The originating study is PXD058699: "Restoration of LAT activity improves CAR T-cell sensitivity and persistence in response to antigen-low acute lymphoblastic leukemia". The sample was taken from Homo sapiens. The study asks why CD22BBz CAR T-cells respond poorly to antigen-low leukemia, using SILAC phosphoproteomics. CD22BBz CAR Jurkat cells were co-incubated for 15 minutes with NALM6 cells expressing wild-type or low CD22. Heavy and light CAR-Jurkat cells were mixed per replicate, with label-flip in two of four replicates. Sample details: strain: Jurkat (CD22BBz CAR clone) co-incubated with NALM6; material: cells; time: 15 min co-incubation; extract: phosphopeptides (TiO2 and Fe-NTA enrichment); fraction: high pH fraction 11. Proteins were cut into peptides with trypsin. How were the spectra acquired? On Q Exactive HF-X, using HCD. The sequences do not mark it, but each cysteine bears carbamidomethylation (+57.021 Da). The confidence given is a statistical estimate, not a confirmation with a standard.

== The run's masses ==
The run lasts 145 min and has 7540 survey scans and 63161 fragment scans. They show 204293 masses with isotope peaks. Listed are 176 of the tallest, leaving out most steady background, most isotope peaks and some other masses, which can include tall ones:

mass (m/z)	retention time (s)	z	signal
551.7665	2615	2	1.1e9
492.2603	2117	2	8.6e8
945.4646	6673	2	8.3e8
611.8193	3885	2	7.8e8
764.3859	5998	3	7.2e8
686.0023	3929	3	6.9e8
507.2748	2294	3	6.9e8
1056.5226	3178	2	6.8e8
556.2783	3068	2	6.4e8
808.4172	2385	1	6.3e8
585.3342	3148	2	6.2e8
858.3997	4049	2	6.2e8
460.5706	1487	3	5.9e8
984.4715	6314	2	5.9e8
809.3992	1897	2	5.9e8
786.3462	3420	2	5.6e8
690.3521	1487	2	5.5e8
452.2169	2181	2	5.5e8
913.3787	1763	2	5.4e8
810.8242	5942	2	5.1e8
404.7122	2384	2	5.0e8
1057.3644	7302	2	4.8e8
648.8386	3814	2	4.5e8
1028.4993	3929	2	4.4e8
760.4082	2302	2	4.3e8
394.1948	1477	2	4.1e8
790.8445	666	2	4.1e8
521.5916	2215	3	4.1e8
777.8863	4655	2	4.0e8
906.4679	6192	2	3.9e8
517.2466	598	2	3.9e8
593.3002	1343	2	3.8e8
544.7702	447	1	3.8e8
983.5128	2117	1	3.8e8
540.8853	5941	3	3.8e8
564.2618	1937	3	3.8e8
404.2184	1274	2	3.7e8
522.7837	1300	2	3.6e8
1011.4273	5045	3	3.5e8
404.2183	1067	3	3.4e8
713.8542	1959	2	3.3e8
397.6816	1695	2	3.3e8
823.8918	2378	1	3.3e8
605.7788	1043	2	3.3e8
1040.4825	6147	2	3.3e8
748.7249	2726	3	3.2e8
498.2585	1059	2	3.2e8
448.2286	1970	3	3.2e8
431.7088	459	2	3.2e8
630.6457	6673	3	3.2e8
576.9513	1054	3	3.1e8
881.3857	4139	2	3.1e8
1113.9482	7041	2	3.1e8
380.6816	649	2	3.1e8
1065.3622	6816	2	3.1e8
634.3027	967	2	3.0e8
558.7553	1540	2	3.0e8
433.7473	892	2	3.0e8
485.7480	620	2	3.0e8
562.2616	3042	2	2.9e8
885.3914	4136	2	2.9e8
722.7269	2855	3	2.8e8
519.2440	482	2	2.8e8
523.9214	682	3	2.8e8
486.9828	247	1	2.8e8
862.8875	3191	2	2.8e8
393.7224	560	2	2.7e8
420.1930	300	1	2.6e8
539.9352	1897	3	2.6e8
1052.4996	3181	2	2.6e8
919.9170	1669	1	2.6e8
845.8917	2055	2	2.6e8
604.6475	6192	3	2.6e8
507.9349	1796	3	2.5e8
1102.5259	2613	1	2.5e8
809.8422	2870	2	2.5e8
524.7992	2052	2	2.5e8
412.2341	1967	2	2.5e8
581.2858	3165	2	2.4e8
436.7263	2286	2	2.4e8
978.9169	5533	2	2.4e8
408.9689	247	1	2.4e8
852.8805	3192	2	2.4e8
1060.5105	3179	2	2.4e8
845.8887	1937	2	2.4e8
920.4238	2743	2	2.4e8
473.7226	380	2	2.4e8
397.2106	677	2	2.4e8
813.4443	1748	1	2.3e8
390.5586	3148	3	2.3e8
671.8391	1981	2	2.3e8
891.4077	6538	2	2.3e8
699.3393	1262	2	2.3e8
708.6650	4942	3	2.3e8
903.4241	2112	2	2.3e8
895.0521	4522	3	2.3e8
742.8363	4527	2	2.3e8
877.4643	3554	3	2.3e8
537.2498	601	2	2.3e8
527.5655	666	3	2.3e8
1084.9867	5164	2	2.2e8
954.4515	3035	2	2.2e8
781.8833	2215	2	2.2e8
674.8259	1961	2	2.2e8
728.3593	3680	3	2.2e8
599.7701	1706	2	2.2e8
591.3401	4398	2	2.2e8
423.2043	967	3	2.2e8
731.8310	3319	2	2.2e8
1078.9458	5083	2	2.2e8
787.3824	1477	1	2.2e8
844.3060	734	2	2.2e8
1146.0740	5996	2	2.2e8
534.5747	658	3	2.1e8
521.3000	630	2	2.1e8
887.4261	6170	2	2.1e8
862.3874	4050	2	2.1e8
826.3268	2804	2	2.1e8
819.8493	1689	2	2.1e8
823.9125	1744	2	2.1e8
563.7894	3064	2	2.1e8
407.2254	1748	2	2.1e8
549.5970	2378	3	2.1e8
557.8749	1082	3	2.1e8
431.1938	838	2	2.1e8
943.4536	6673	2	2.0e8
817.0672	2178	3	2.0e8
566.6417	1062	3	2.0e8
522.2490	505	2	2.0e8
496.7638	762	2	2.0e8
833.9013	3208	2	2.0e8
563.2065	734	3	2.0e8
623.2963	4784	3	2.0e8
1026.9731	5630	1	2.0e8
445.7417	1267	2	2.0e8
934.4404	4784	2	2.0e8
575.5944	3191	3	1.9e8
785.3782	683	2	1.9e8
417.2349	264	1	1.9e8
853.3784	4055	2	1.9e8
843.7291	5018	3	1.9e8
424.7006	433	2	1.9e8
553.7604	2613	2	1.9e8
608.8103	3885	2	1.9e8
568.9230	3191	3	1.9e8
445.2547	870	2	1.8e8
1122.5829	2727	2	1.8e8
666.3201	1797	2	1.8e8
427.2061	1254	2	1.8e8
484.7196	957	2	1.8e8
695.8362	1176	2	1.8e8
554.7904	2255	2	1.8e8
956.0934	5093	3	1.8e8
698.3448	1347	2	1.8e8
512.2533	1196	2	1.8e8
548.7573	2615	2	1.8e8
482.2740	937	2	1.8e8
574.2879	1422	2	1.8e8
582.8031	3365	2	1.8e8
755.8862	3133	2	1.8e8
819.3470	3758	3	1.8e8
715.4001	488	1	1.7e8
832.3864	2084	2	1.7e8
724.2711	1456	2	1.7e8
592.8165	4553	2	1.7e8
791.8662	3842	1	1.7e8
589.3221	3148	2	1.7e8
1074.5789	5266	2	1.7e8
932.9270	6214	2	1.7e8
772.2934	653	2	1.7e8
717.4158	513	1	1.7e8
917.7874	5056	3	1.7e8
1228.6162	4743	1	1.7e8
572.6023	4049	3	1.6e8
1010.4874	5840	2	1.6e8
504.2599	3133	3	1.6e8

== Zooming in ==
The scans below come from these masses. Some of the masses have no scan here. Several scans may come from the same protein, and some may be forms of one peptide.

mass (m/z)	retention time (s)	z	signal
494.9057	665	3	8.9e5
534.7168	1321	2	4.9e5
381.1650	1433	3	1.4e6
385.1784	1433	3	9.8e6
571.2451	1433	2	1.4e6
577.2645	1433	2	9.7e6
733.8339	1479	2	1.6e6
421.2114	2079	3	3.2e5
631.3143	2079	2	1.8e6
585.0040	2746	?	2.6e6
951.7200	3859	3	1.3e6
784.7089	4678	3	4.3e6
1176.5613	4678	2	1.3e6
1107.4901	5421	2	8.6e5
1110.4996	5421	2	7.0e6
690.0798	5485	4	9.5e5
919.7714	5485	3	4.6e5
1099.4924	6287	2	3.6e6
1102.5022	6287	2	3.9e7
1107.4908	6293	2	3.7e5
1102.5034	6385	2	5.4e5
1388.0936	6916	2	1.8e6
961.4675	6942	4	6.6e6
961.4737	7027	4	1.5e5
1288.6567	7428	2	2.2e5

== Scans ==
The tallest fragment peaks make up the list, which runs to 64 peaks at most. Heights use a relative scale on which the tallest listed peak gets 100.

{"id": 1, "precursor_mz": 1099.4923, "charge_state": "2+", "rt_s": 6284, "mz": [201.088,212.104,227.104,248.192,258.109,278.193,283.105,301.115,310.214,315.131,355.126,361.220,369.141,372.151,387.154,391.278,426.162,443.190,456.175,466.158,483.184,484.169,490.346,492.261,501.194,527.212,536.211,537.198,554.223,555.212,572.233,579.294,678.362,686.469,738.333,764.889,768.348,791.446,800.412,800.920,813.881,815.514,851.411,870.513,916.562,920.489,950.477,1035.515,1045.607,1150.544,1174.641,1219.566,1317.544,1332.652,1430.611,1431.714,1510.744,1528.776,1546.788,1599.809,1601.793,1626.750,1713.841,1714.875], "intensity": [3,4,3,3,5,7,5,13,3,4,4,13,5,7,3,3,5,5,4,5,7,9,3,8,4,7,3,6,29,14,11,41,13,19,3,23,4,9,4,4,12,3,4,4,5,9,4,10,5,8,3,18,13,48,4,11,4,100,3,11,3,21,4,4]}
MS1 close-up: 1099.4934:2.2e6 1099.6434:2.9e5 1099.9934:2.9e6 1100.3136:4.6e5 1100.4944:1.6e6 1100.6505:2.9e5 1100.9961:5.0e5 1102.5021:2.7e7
What each peak is:
mz,ion
201.088,b2
258.109,b3
283.105,internal GEN-H2O
301.115,internal GEN
310.214,internal PVL
315.131,internal ENA
361.220,y3
369.141,b4-H2O
372.151,internal AGEN
387.154,b4
483.184,b5-H2O
484.169,b5-NH3
492.261,y4
501.194,b5
554.223,b6-H2O
572.233,b6
579.294,y5
678.362,y6
764.889,y14-H3PO4++
768.348,b8
791.446,y7
800.412,y15-H3PO4++
800.920,y15-H3PO4++ isotope
813.881,y14++
920.489,y8
1035.515,y9
1150.544,y10
1219.566,y11-H3PO4
1317.544,y11
1332.652,y12-H3PO4
1431.714,y13-H3PO4
1528.776,y14-H3PO4
1599.809,y15-H3PO4
1626.750,y14
1713.841,y16-H3PO4
Best hit: EAGENAPVLS(+79.97)DDELVSMSVR - 0.99
Source protein: Transcription factor MafK (MAFK, O60675)

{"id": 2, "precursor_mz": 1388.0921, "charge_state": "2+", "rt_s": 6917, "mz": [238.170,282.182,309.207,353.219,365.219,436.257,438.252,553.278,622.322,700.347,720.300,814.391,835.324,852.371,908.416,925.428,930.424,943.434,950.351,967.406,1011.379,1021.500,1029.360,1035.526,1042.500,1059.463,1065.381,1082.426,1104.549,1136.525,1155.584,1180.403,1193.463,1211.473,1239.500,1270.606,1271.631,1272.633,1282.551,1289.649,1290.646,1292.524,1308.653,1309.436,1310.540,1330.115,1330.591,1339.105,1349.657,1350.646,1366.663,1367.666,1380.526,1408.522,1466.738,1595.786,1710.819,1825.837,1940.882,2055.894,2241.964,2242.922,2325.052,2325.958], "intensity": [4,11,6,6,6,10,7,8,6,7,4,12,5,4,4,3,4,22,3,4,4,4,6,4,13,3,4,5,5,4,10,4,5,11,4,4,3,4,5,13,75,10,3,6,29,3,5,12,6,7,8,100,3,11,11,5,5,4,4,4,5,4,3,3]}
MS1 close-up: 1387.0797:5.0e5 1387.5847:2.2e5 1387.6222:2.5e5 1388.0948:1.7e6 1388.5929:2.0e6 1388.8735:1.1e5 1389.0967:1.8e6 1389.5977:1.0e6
What each peak is:
mz,ion
238.170,y2
282.182,b3
309.207,y3
353.219,b4
436.257,b5-H3PO4
438.252,y4
553.278,y5
622.322,b7-H3PO4
700.347,y6
720.300,b7
814.391,y7
835.324,b8
852.371,b9-H3PO4
925.428,y8-H2O
943.434,y8
950.351,b9
967.406,b10-H3PO4
1042.500,y9
1065.381,b10
1082.426,b11-H3PO4
1155.584,y10
1180.403,b11
1211.473,b12-H3PO4
1270.606,y11
1309.436,b12
1310.540,b13-H3PO4
1339.105,precursor-H3PO4++
1349.657,y12-H2O
1350.646,y12-NH3
1367.666,y12
1380.526,a13
1408.522,b13
1466.738,y13
1595.786,y14
1710.819,y15
1825.837,y16
1940.882,y17
2055.894,y18
2241.964,y20
Best hit: APLAT(+79.97)GEDDDDEVPDLVENFDEASK(+4.03) - 0.99
Source protein: Transcription factor BTF3 (BTF3, P20290)

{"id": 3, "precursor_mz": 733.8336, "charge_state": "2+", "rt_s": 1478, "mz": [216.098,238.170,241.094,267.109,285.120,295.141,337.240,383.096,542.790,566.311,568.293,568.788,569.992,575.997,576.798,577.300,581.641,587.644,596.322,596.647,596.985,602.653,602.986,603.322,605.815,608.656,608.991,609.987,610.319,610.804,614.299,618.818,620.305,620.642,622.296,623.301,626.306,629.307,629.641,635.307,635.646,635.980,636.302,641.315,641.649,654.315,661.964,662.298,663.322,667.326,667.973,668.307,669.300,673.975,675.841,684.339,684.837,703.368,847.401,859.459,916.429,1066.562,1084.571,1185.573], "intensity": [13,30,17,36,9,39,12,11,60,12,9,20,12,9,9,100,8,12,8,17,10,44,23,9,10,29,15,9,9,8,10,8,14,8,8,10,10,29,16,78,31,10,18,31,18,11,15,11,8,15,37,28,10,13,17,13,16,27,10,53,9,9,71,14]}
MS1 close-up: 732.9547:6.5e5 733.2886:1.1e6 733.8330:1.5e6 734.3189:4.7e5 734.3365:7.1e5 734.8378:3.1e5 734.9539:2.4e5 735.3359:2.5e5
What each peak is:
mz,ion
216.098,b2
238.170,y2
285.120,b3-H3PO4
337.240,y3
383.096,b3
542.790,y10++
566.311,y5
577.300,y11-H3PO4++
703.368,y6
859.459,y8
1066.562,y10-H2O
1084.571,y10
Best hit: NTS(+79.97)PQGVHNDVSK(+4.03) - 0.99
Source protein: Nuclear receptor-interacting protein 1 (NRIP1, P48552)

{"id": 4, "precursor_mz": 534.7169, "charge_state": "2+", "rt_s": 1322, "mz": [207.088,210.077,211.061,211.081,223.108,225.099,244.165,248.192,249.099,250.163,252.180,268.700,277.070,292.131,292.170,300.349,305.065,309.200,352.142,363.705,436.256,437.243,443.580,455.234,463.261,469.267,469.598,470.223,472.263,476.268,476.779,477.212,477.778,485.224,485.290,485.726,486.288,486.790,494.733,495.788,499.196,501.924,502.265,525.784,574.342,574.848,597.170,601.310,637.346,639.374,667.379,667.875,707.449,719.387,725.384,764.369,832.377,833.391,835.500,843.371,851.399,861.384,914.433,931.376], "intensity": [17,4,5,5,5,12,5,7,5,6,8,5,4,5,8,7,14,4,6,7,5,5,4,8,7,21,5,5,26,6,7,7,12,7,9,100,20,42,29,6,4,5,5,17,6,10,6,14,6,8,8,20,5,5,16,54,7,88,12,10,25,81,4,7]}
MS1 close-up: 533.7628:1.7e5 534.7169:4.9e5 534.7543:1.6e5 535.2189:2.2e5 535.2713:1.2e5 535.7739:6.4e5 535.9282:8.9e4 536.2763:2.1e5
What each peak is:
mz,ion
207.088,b2-H3PO4
277.070,a2
292.170,y2-NH3
305.065,b2
309.200,y2
455.234,y3-NH3
472.263,y3
485.726,precursor-H3PO4++
499.196,b4-H3PO4
597.170,b4
601.310,y4
764.369,y5
833.391,y6-H3PO4
931.376,y6
Best hit: HS(+79.97)YEYQR(+6.02) - 0.99
Source protein: Dual specificity protein kinase CLK2 (CLK2, P49760)

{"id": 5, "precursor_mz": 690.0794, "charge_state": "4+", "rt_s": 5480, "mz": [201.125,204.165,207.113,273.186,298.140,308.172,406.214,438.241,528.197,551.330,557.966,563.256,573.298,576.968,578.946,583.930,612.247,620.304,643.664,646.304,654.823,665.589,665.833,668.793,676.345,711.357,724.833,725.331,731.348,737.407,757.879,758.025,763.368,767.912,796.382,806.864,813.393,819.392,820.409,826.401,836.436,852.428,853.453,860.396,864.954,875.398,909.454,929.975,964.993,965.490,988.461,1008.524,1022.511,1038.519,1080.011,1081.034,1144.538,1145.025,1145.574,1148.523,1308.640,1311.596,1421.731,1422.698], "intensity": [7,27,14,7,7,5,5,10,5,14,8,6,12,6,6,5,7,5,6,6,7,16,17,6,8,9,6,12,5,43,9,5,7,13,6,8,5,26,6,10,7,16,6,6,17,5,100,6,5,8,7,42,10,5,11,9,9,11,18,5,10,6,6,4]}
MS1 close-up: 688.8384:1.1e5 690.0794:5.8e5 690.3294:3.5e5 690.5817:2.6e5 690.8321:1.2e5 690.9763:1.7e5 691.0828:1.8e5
What each peak is:
mz,ion
204.165,b2
273.186,b3-H3PO4
308.172,internal GHL
438.241,y3
551.330,y4
557.966,y13+++
563.256,b11-H3PO4++
573.298,y9++
576.968,y14+++
583.930,b15+++
612.247,b11++
643.664,y16+++
646.304,y10-NH3++
654.823,y10++
665.589,precursor-H3PO4++++
668.793,b12++
676.345,b13-H3PO4++
711.357,y11++
725.331,b13++
731.348,b7-H3PO4
737.407,y5
757.879,b14-H3PO4++
763.368,y19+++
767.912,y12++
796.382,y20+++
806.864,b14++
826.401,b15-H3PO4++
836.436,y13++
852.428,y6
864.954,y14++
875.398,b15++
909.454,y7
964.993,y16++
965.490,y16++ isotope
988.461,b10-H3PO4
1008.524,y8
1022.511,y17++
1080.011,y18++
1144.538,y19++
1145.574,y9
1308.640,y10
1421.731,y11
Best hit: AK(+4.03)S(+79.97)VEDDAEGHLIYHVGDWLQER(+6.02) - 0.99
Source protein: Dual specificity protein kinase CLK2 (CLK2, P49760)

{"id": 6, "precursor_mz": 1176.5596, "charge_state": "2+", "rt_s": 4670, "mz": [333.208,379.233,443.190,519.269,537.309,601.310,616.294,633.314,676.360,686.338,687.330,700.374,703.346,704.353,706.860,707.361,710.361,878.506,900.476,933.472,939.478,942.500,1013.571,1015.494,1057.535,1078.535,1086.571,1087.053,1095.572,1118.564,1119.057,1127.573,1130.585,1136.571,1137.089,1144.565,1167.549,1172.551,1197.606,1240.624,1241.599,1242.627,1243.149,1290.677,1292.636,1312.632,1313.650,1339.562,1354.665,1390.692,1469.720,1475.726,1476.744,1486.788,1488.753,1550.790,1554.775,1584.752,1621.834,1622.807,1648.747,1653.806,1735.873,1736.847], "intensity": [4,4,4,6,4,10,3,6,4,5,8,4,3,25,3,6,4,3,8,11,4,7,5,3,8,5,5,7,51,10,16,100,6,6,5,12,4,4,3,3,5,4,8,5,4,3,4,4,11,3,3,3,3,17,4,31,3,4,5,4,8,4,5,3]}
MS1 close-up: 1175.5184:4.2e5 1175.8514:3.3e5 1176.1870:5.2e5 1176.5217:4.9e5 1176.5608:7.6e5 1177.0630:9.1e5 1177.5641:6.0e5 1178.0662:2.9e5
What each peak is:
mz,ion
333.208,b3
519.269,b5
537.309,y5-CH4SO
601.310,y5
616.294,b6-NH3
633.314,b6
676.360,a7
686.338,b7-H2O
687.330,b7-NH3
700.374,y6
704.353,b7
878.506,y8-CH4SO
900.476,b9
942.500,y8
1013.571,b10
1057.535,y9
1127.573,precursor-H3PO4++
1144.565,precursor-CH4SO++
1167.549,precursor-H2O++
1172.551,y10
1197.606,b12-H3PO4
1241.599,y11-H3PO4
1312.632,b13-H3PO4
1339.562,y11
1354.665,y12-H3PO4
1550.790,y14-H3PO4
1554.775,b15-H3PO4
1621.834,y15-H3PO4
1648.747,y14
1653.806,b16-H3PO4
1735.873,y16-H3PO4
Best hit: K(+4.03)EAGENAPVLS(+79.97)DDELVSM(+15.99)SVR(+6.02) - 0.99
Source protein: Transcription factor MafK (MAFK, O60675)

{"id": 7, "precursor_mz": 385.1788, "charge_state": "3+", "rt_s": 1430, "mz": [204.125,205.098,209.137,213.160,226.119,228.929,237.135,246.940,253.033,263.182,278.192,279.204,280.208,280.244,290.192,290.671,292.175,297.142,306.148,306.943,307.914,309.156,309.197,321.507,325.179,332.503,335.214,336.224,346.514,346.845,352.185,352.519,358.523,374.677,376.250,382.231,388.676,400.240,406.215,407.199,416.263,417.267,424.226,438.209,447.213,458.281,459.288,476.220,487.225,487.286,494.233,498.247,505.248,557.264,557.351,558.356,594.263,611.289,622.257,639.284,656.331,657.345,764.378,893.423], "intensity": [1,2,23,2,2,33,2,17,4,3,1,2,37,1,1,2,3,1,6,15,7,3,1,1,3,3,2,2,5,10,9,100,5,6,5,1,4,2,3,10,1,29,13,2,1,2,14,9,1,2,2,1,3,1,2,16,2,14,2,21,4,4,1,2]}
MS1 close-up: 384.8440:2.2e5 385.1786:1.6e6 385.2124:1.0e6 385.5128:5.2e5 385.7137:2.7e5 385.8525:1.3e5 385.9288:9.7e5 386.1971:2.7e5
What each peak is:
mz,ion
209.137,y3++
237.135,internal HV
263.182,y2-NH3
280.208,y2
290.671,y4++
292.175,b2
325.179,y5-H3PO4++
352.519,precursor-H3PO4+++
388.676,b6-H3PO4++
400.240,y3-NH3
407.199,b3
417.267,y3
438.209,b7-H3PO4++
447.213,y7-H3PO4++
476.220,b4-H3PO4
639.284,b5-H3PO4
764.378,y6-H3PO4
893.423,y7-H3PO4
Best hit: R(+6.02)EDS(+79.97)YHVR(+6.02) - 0.99
Source protein: Dual specificity protein kinase CLK2 (CLK2, P49760)

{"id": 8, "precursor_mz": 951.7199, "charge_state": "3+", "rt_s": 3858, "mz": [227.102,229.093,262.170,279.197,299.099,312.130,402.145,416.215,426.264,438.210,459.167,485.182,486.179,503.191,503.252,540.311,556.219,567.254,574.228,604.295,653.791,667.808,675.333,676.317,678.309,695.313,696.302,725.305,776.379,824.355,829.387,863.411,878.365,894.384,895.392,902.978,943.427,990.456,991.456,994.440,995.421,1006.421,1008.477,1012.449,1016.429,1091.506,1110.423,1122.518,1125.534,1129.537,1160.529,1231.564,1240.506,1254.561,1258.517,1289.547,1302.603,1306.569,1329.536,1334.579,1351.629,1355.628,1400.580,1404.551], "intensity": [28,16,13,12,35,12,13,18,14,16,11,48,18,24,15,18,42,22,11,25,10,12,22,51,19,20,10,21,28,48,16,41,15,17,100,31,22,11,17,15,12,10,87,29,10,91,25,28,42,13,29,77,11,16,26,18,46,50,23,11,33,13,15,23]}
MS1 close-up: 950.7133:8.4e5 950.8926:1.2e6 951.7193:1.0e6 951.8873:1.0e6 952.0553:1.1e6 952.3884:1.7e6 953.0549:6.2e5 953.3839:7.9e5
What each peak is:
mz,ion
227.102,internal PE
262.170,y2-NH3
279.197,y2
426.264,y3
438.210,b4
540.311,y4
567.254,b5
653.791,b12-H3PO4++
676.317,y11-H3PO4++
695.313,b6
725.305,y11++
824.355,b7
829.387,y6
878.365,b8-NH3
895.392,b8
943.427,y7
991.456,b9-NH3
1008.477,b9
1012.449,y8-H3PO4
1110.423,y8
1122.518,b10
1125.534,y9-H3PO4
1306.569,b12-H3PO4
1351.629,y11-H3PO4
1404.551,b12
Best hit: NSVHEQEAINS(+79.97)DPELS(+79.97)NCENFQK(+4.03) - 0.99
Source protein: Spindle and kinetochore-associated protein 3 (SKA3, Q8IX90)

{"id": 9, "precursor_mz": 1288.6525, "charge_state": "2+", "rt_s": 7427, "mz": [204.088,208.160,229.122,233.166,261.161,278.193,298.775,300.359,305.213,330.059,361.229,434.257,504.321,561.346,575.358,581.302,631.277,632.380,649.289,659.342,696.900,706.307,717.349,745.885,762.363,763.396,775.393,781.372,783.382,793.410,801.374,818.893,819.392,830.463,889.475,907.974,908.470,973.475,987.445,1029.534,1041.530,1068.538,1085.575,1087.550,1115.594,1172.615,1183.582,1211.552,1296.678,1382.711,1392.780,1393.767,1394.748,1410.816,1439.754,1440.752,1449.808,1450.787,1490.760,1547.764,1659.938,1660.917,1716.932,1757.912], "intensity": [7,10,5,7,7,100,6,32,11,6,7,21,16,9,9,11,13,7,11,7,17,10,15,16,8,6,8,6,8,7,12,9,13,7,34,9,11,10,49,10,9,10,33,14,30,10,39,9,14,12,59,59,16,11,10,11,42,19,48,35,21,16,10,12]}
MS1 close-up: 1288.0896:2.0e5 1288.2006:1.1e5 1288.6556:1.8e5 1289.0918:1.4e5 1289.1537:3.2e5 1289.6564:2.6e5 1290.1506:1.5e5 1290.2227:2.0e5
What each peak is:
mz,ion
261.161,y2-NH3
278.193,y2
361.229,y3-H3PO4
504.321,internal PPLPV
561.346,y5-H3PO4
575.358,internal PLGPPL
631.277,b6-H2O
649.289,b6
696.900,y13-H3PO4++
745.885,y13++
762.363,b7
801.374,b8-H2O
819.392,b8
830.463,y16-H3PO4++
889.475,y8-H3PO4
907.974,y17++
908.470,y17++ isotope
987.445,y8
1029.534,b10
1068.538,b11-H2O
1085.575,y10-H3PO4
1183.582,b12
1392.780,y13-H3PO4
1449.808,y14-H3PO4
1490.760,b15
1547.764,y14
1659.938,y16-H3PO4
1716.932,y17-H3PO4
1757.912,b18
Best hit: LAFSDDLGPLGPPLPVPACSLT(+79.97)PR(+6.02) - 0.95
Source protein: Probable ribonuclease ZC3H12D (ZC3H12D, A2A288)

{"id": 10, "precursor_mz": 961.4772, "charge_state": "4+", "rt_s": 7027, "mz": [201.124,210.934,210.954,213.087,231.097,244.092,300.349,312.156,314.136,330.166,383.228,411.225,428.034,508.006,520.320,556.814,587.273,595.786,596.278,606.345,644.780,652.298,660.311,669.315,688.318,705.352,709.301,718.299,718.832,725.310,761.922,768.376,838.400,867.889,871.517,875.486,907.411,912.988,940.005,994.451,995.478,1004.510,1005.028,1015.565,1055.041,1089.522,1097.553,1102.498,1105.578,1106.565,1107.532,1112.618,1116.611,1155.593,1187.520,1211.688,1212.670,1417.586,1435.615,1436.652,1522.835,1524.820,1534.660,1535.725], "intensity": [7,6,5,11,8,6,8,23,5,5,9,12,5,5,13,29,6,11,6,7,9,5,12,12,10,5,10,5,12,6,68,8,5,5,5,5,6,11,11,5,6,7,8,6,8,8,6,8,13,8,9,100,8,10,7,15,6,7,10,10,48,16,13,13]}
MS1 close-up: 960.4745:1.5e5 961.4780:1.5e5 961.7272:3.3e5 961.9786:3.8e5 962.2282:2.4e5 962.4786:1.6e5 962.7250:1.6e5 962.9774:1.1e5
What each peak is:
mz,ion
201.124,a2
213.087,internal PD
231.097,internal TE
244.092,internal EN
312.156,internal PDV
330.166,internal TEV
411.225,internal PDVV
520.320,y4
556.814,y10++
596.278,b5
606.345,y11++
644.780,b11-H2O++
669.315,b12-H3PO4++
709.301,b12-H2O++
718.299,b12++
725.310,b6
761.922,y14++
768.376,b14-H3PO4++
838.400,b7
867.889,b15++
871.517,y7
875.486,y16++
907.411,b8-H3PO4
940.005,y17++
994.451,b9-H3PO4
1004.510,y18++
1015.565,y9
1055.041,y19++
1105.578,y20++
1107.532,b10-H3PO4
1112.618,y10
1187.520,b10-H2O
1211.688,y11
1417.586,b12-H2O
1435.615,b12
1522.835,y14
1534.660,b13
Best hit: VEHTEELS(+79.97)SITEVVTTEENIPDVVPGSHLTPIER(+6.02) - 0.60; VEHTEELSS(+79.97)ITEVVTTEENIPDVVPGSHLTPIER(+6.02) - 0.35
These differ only in where the modification sits.
Source protein: Interferon gamma receptor 1 (IFNGR1, P15260)

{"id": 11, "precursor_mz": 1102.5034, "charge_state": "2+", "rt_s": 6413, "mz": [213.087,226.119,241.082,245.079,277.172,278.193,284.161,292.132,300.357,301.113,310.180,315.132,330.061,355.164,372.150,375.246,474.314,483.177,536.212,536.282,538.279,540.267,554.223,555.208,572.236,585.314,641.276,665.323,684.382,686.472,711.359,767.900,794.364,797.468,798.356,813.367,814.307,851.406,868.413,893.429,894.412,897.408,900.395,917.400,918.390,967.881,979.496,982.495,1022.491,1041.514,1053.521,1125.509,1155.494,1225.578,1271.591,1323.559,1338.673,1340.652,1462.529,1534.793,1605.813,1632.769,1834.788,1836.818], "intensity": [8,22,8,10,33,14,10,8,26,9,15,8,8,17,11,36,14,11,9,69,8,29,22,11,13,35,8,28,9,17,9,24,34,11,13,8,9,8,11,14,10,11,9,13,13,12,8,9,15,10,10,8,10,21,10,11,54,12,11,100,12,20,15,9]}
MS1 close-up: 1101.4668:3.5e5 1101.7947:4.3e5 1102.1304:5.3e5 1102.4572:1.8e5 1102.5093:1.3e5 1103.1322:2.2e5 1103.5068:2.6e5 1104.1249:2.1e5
Against scan 1, the neutral mass is about 6.02 Da heavier. Recurring here: scan 1's b6. Shifted by that mass: that scan's y5 to 585.314, y6 to 684.382, y7 to 797.468, y11 to 1323.559, y14 to 1632.769.
What each peak is:
mz,ion
301.113,internal GEN
315.132,internal ENA
372.150,internal AGEN
554.223,b6-H2O
555.208,b6-NH3
572.236,b6
585.314,y5
684.382,y6
767.900,y14-H3PO4++
797.468,y7
1053.521,precursor-H3PO4++
1225.578,y11-H3PO4
1323.559,y11
1338.673,y12-H3PO4
1534.793,y14-H3PO4
1605.813,y15-H3PO4
1632.769,y14
Best hit: EAGENAPVLS(+79.97)DDELVSMSVR(+6.02) - 0.90
Source protein: Transcription factor MafK (MAFK, O60675)

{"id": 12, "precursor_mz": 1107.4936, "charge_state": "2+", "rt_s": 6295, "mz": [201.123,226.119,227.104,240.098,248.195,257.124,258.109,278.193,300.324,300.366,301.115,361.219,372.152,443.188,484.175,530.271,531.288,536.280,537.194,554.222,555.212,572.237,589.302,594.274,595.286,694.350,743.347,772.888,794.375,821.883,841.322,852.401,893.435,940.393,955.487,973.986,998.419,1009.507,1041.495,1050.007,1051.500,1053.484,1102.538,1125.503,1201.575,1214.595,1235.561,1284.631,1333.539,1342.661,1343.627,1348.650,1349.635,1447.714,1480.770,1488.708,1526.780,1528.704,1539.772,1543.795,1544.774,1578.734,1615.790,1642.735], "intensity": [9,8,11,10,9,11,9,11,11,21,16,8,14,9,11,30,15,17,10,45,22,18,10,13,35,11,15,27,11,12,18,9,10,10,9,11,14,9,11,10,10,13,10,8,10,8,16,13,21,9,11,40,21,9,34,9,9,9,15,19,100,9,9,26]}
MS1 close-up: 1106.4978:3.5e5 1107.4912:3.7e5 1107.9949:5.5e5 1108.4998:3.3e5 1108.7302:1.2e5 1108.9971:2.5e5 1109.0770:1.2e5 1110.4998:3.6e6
Relative to scan 1, this peptide measures about 16.00 Da heavier. The peaks in common include that scan's b3, b6 and y3. Moved by the same mass: scan 1's y5 to 595.286, y6 to 694.350, y9 to 1051.500, y11 to 1333.539, y14 to 1642.735.
What each peak is:
mz,ion
240.098,b3-H2O
258.109,b3
301.115,internal GEN
361.219,y3
372.152,internal AGEN
484.175,b5-NH3
531.288,y5-CH4SO
554.222,b6-H2O
555.212,b6-NH3
572.237,b6
595.286,y5
694.350,y6
772.888,y14-H3PO4++
821.883,y14++
1051.500,y9
1102.538,y10-CH4SO
1235.561,y11-H3PO4
1333.539,y11
1348.650,y12-H3PO4
1447.714,y13-H3PO4
1544.774,y14-H3PO4
1578.734,y14-CH4SO
1615.790,y15-H3PO4
1642.735,y14
Best hit: EAGENAPVLS(+79.97)DDELVSM(+15.99)SVR - 0.99
Source protein: Transcription factor MafK (MAFK, O60675)

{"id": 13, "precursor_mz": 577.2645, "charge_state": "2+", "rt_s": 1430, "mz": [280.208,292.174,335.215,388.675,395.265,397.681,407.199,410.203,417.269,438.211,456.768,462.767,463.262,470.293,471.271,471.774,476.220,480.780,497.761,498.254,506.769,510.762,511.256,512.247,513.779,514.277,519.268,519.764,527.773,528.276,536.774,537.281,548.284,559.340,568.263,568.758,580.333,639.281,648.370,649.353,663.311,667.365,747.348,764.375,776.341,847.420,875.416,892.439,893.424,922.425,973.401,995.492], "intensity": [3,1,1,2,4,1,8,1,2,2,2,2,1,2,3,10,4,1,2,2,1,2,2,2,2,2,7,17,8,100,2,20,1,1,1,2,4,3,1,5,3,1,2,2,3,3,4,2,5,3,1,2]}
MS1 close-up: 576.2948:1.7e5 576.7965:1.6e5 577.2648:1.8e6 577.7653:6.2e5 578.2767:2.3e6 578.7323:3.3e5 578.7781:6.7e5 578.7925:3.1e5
The same neutral mass as scan 7, at another charge and at about the same time. The peaks in common include scan 7's b2, b3, y2 and y3.
What each peak is:
mz,ion
280.208,y2
292.174,b2
388.675,b6-H3PO4++
407.199,b3
417.269,y3
438.211,b7-H3PO4++
476.220,b4-H3PO4
528.276,precursor-H3PO4++
568.263,precursor-H2O++
568.758,precursor-NH3++
580.333,y4
639.281,b5-H3PO4
649.353,y5-H3PO4
764.375,y6-H3PO4
776.341,b6-H3PO4
875.416,b7-H3PO4
893.424,y7-H3PO4
973.401,b7
Best hit: R(+6.02)EDS(+79.97)YHVR(+6.02) - 0.99
Source protein: Dual specificity protein kinase CLK2 (CLK2, P49760)

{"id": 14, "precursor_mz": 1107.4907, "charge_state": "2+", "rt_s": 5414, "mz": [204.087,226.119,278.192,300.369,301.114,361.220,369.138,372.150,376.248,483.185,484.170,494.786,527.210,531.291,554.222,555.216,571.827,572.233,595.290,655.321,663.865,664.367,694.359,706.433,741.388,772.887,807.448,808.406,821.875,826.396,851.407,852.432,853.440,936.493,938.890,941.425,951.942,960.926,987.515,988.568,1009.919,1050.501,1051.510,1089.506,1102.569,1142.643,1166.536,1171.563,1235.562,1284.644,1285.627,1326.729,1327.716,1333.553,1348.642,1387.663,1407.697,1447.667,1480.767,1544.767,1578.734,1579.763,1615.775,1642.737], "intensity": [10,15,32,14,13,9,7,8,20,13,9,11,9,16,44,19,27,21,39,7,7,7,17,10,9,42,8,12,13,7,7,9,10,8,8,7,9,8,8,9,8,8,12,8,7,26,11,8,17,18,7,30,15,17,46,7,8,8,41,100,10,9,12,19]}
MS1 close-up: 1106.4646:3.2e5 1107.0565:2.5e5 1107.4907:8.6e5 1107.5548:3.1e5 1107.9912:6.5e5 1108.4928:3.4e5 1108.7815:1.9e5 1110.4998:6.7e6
Same precursor as scan 12, but 15 min earlier. Recurring here: scan 12's b6, y3, y5, y6, y9, y11, y14 and y14++.
What each peak is:
mz,ion
301.114,internal GEN
361.220,y3
369.138,b4-H2O
372.150,internal AGEN
483.185,b5-H2O
484.170,b5-NH3
531.291,y5-CH4SO
554.222,b6-H2O
572.233,b6
595.290,y5
694.359,y6
772.887,y14-H3PO4++
807.448,y7
808.406,y15-H3PO4++
821.875,y14++
936.493,y8
987.515,y9-CH4SO
1051.510,y9
1166.536,y10
1235.562,y11-H3PO4
1333.553,y11
1348.642,y12-H3PO4
1544.767,y14-H3PO4
1642.737,y14
Best hit: EAGENAPVLS(+79.97)DDELVSM(+15.99)SVR - 0.99
Source protein: Transcription factor MafK (MAFK, O60675)

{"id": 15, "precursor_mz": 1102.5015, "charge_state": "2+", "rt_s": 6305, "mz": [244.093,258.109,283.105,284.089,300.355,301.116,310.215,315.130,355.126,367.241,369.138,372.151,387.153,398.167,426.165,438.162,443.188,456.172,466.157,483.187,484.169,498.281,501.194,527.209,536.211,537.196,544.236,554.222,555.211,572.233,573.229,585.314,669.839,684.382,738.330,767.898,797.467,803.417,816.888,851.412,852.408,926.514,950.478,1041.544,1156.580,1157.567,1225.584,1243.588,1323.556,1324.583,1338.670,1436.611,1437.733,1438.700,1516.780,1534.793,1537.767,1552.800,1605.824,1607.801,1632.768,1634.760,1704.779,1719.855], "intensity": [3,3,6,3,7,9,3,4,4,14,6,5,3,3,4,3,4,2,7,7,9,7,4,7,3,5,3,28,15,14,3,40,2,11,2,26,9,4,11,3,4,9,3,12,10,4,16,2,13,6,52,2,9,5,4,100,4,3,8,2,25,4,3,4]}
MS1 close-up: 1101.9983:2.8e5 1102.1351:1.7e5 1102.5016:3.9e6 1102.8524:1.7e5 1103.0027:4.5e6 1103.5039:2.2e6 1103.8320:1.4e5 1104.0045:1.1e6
Same precursor as scan 11, but 2 min earlier. Recurring here: scan 11's b6, y5, y6, y7, y11 and y14.
What each peak is:
mz,ion
244.093,internal EN
258.109,b3
283.105,internal GEN-H2O
301.116,internal GEN
310.215,internal PVL
315.130,internal ENA
367.241,y3
369.138,b4-H2O
372.151,internal AGEN
387.153,b4
483.187,b5-H2O
484.169,b5-NH3
498.281,y4
501.194,b5
544.236,a6
554.222,b6-H2O
555.211,b6-NH3
572.233,b6
585.314,y5
669.839,y12-H3PO4++
684.382,y6
767.898,y14-H3PO4++
797.467,y7
803.417,y15-H3PO4++
816.888,y14++
852.408,y15++
926.514,y8
1041.544,y9
1225.584,y11-H3PO4
1323.556,y11
1338.670,y12-H3PO4
1437.733,y13-H3PO4
1534.793,y14-H3PO4
1605.824,y15-H3PO4
1632.768,y14
Best hit: EAGENAPVLS(+79.97)DDELVSMSVR(+6.02) - 0.99
Source protein: Transcription factor MafK (MAFK, O60675)

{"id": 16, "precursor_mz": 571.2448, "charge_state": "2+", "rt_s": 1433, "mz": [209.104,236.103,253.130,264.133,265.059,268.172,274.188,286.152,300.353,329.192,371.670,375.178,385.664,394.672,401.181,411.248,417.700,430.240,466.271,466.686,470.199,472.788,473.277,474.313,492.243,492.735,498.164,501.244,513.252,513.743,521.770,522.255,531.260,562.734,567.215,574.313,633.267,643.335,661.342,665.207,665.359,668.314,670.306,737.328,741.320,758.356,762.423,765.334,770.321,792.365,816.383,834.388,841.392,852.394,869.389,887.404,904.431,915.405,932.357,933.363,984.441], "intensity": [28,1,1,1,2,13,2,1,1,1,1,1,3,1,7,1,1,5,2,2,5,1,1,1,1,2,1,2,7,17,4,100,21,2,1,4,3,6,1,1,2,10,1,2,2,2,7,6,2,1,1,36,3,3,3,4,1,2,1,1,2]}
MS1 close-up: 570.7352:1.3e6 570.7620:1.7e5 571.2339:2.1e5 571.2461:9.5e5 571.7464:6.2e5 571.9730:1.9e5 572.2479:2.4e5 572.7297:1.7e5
What each peak is:
mz,ion
274.188,y2
286.152,b2
385.664,b6-H3PO4++
401.181,b3
411.248,y3
470.199,b4-H3PO4
522.255,precursor-H3PO4++
562.734,precursor-NH3++
574.313,y4
633.267,b5-H3PO4
643.335,y5-H3PO4
741.320,y5
758.356,y6-H3PO4
770.321,b6-H3PO4
869.389,b7-H3PO4
887.404,y7-H3PO4
Best hit: REDS(+79.97)YHVR - 0.99
Source protein: Dual specificity protein kinase CLK2 (CLK2, P49760)

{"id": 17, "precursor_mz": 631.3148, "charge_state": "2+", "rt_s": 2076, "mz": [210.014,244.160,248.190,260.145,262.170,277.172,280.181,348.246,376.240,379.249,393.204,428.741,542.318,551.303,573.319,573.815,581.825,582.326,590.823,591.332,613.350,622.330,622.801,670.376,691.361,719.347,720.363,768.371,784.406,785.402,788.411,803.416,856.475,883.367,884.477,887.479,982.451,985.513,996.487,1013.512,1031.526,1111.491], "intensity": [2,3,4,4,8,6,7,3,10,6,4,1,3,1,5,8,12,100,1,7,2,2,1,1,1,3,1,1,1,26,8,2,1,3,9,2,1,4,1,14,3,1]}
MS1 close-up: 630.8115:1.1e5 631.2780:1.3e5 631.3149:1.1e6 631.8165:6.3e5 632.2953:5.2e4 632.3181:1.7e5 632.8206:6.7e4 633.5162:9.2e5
What each peak is:
mz,ion
260.145,b2-NH3
262.170,y2-H2O
277.172,b2
280.181,y2
348.246,a3
376.240,b3
379.249,y3
393.204,b8-H3PO4++
542.318,b5-H3PO4
551.303,y5
582.326,precursor-H3PO4++
613.350,b6-H3PO4
622.330,y6
622.801,precursor-NH3++
670.376,b7-H3PO4
691.361,y7-H3PO4
785.402,b8-H3PO4
788.411,y8-H3PO4
883.367,b8
884.477,b9-H3PO4
887.479,y9-H3PO4
982.451,b9
1013.512,b10-H3PO4
1111.491,b10
Best hit: NR(+6.02)VPS(+79.97)AGDVEK(+4.03) - 0.99
Source protein: Mitochondrial import receptor subunit TOM34 (TOMM34, Q15785)

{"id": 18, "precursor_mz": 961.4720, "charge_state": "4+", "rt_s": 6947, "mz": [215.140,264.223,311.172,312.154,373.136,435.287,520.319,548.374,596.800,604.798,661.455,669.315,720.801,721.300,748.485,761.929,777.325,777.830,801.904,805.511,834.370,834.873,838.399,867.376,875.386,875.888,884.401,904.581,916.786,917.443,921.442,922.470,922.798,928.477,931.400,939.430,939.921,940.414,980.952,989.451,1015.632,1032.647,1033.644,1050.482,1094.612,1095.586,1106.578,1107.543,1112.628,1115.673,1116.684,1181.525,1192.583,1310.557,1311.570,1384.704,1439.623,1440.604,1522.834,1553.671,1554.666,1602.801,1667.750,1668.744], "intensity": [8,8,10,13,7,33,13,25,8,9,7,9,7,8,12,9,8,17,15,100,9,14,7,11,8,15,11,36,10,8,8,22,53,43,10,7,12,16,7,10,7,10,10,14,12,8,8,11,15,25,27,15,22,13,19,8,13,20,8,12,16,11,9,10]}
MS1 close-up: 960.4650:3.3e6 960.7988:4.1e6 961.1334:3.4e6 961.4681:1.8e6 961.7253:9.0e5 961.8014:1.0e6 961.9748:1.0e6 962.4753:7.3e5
What each peak is: -
Best hit: none found

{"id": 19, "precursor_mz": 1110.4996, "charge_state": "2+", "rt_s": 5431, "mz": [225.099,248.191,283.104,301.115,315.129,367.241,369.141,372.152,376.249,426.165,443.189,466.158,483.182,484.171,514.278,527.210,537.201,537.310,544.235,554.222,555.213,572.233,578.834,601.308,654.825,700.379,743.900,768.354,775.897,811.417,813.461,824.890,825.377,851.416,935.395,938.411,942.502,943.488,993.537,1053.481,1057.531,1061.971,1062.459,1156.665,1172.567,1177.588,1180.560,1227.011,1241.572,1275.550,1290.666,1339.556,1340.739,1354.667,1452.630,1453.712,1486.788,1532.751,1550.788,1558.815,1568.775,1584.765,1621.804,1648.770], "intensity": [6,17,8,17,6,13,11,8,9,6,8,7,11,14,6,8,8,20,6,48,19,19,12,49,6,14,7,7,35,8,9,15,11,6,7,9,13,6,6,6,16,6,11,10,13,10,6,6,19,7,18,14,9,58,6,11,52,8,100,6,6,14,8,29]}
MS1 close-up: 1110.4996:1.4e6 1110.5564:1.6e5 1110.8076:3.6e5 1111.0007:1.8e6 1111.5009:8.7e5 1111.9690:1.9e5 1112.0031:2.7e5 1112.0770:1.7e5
Against scan 12, this peptide measures about 6.01 Da heavier. Shared peaks include that scan's b6. Moved by the same mass: that scan's y3 to 367.241, y5 to 601.308, y6 to 700.379, y9 to 1057.531, y11 to 1339.556.
What each peak is:
mz,ion
283.104,internal GEN-H2O
301.115,internal GEN
315.129,internal ENA
367.241,y3
369.141,b4-H2O
372.152,internal AGEN
483.182,b5-H2O
484.171,b5-NH3
514.278,y4
537.310,y5-CH4SO
544.235,a6
554.222,b6-H2O
555.213,b6-NH3
572.233,b6
601.308,y5
700.379,y6
768.354,b8
775.897,y14-H3PO4++
811.417,y15-H3PO4++
813.461,y7
824.890,y14++
942.502,y8
993.537,y9-CH4SO
1057.531,y9
1172.567,y10
1241.572,y11-H3PO4
1339.556,y11
1354.667,y12-H3PO4
1452.630,y12
1550.788,y14-H3PO4
1584.765,y14-CH4SO
1621.804,y15-H3PO4
1648.770,y14
Best hit: EAGENAPVLS(+79.97)DDELVSM(+15.99)SVR(+6.02) - 0.99
Source protein: Transcription factor MafK (MAFK, O60675)

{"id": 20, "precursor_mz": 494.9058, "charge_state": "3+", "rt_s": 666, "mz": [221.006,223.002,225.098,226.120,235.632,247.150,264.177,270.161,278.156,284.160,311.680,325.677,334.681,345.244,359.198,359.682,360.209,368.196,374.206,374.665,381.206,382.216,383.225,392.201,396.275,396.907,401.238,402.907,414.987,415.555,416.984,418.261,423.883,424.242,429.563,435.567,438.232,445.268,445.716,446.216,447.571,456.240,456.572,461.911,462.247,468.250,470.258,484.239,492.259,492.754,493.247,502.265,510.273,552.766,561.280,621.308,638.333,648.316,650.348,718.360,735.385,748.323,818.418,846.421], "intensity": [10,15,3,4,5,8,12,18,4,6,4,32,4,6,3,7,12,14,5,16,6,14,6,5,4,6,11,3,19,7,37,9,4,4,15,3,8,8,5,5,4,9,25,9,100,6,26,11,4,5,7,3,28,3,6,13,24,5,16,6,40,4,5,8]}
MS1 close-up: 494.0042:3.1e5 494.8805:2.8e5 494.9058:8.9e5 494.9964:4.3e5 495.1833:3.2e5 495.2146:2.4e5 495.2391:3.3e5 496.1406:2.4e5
What each peak is: -
Best hit: unassigned

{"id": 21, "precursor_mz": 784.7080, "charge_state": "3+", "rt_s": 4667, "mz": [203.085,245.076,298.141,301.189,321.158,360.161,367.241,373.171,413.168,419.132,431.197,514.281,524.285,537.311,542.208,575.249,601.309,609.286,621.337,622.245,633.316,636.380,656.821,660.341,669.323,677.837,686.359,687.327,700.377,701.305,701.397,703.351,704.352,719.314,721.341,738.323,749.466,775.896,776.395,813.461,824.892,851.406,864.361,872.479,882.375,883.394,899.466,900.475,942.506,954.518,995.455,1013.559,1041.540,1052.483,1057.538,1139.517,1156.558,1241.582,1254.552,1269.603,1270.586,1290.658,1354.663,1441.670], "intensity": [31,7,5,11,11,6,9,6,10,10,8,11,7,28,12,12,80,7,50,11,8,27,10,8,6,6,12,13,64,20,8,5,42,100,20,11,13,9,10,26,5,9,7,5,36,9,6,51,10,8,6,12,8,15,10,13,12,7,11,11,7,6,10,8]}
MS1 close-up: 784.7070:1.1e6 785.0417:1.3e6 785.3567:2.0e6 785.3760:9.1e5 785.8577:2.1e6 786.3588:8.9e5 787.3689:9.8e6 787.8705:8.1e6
The same neutral mass as scan 6, at another charge and at about the same time. Recurring here: scan 6's b6, b7, b9, b10, y5, y6, y8 and y9.
What each peak is:
mz,ion
245.076,internal DE
367.241,y3
514.281,y4
537.311,y5-CH4SO
601.309,y5
633.316,b6
636.380,y6-CH4SO
656.821,b13-H3PO4++
677.837,y12-H3PO4++
687.327,b7-NH3
700.377,y6
704.352,b7
721.341,b14-H3PO4++
749.466,y7-CH4SO
775.896,y14-H3PO4++
776.395,y14-H3PO4++ isotope
813.461,y7
824.892,y14++
851.406,y15-H2O++
872.479,a9
900.475,b9
942.506,y8
1013.559,b10
1057.538,y9
1241.582,y11-H3PO4
1354.663,y12-H3PO4
1441.670,b14-H3PO4
Best hit: K(+4.03)EAGENAPVLS(+79.97)DDELVSM(+15.99)SVR(+6.02) - 0.99
Source protein: Transcription factor MafK (MAFK, O60675)

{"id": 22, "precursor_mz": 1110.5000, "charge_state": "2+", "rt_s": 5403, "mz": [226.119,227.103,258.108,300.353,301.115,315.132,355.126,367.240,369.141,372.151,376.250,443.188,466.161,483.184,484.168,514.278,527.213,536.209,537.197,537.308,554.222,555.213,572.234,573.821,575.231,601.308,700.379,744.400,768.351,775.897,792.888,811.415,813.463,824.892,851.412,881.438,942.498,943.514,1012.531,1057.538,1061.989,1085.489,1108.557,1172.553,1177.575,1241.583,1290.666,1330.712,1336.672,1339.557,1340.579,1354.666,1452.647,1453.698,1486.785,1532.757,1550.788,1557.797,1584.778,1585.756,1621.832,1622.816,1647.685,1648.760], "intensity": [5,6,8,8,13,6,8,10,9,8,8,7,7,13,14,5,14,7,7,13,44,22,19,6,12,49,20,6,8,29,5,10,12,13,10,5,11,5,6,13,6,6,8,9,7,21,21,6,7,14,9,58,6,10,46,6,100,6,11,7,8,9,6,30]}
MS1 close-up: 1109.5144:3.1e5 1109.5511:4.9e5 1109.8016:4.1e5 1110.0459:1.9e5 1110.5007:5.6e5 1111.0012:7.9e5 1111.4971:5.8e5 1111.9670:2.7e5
Same precursor as scan 19 and at about the same time. The peaks in common include scan 19's y7, y8, y9, y10, y11, y12, y14 and y14++.
What each peak is:
mz,ion
258.108,b3
301.115,internal GEN
315.132,internal ENA
367.240,y3
369.141,b4-H2O
372.151,internal AGEN
483.184,b5-H2O
484.168,b5-NH3
514.278,y4
537.308,y5-CH4SO
554.222,b6-H2O
555.213,b6-NH3
572.234,b6
601.308,y5
700.379,y6
768.351,b8
775.897,y14-H3PO4++
792.888,y14-CH4SO++
811.415,y15-H3PO4++
813.463,y7
824.892,y14++
851.412,y15-H2O++
881.438,b9
942.498,y8
1057.538,y9
1108.557,y10-CH4SO
1172.553,y10
1241.583,y11-H3PO4
1339.557,y11
1354.666,y12-H3PO4
1452.647,y12
1550.788,y14-H3PO4
1621.832,y15-H3PO4
1648.760,y14
Best hit: EAGENAPVLS(+79.97)DDELVSM(+15.99)SVR(+6.02) - 0.99
Source protein: Transcription factor MafK (MAFK, O60675)

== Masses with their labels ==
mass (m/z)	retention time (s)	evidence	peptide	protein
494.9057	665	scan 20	unlabelled	-
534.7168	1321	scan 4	HS(+79.97)YEYQR(+6.02)	CLK2
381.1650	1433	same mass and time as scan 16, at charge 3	REDS(+79.97)YHVR	CLK2
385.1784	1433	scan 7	R(+6.02)EDS(+79.97)YHVR(+6.02)	CLK2
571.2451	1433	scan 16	REDS(+79.97)YHVR	CLK2
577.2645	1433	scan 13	R(+6.02)EDS(+79.97)YHVR(+6.02)	CLK2
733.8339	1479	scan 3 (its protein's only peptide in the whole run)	NTS(+79.97)PQGVHNDVSK(+4.03)	NRIP1 (rests on one peptide)
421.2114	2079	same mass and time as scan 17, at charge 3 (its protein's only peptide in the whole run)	NR(+6.02)VPS(+79.97)AGDVEK(+4.03)	TOMM34 (rests on one peptide)
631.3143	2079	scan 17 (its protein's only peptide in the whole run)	NR(+6.02)VPS(+79.97)AGDVEK(+4.03)	TOMM34 (rests on one peptide)
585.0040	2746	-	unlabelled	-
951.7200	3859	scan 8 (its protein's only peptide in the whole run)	NSVHEQEAINS(+79.97)DPELS(+79.97)NCENFQK(+4.03)	SKA3 (rests on one peptide)
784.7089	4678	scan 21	K(+4.03)EAGENAPVLS(+79.97)DDELVSM(+15.99)SVR(+6.02)	MAFK
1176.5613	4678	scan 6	K(+4.03)EAGENAPVLS(+79.97)DDELVSM(+15.99)SVR(+6.02)	MAFK
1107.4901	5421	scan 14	EAGENAPVLS(+79.97)DDELVSM(+15.99)SVR	MAFK
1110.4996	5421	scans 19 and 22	EAGENAPVLS(+79.97)DDELVSM(+15.99)SVR(+6.02)	MAFK
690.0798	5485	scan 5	AK(+4.03)S(+79.97)VEDDAEGHLIYHVGDWLQER(+6.02)	CLK2
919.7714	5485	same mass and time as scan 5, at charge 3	AK(+4.03)S(+79.97)VEDDAEGHLIYHVGDWLQER(+6.02)	CLK2
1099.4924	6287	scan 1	EAGENAPVLS(+79.97)DDELVSMSVR	MAFK
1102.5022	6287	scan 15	EAGENAPVLS(+79.97)DDELVSMSVR(+6.02)	MAFK
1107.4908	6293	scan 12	EAGENAPVLS(+79.97)DDELVSM(+15.99)SVR	MAFK
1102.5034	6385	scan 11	EAGENAPVLS(+79.97)DDELVSMSVR(+6.02)	MAFK
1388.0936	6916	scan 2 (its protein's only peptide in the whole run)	APLAT(+79.97)GEDDDDEVPDLVENFDEASK(+4.03)	BTF3 (rests on one peptide)
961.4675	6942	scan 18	unlabelled	-
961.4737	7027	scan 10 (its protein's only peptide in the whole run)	VEHTEELS(+79.97)SITEVVTTEENIPDVVPGSHLTPIER(+6.02) (site uncertain)	IFNGR1 (rests on one peptide)
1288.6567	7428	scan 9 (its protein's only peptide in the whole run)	LAFSDDLGPLGPPLPVPACSLT(+79.97)PR(+6.02)	ZC3H12D (rests on one peptide)

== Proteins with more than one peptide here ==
- Scans 1, 6, 11, 12, 14, 15, 19, 21 and 22: 2 peptides of Transcription factor MafK (MAFK, O60675). These scans cover residues 15-35 of its 156 residues.
- Scans 4, 5, 7, 13 and 16: 3 peptides of Dual specificity protein kinase CLK2 (CLK2, P49760). These scans cover residues 47-54, 97-103 and 140-162 of its 499 residues.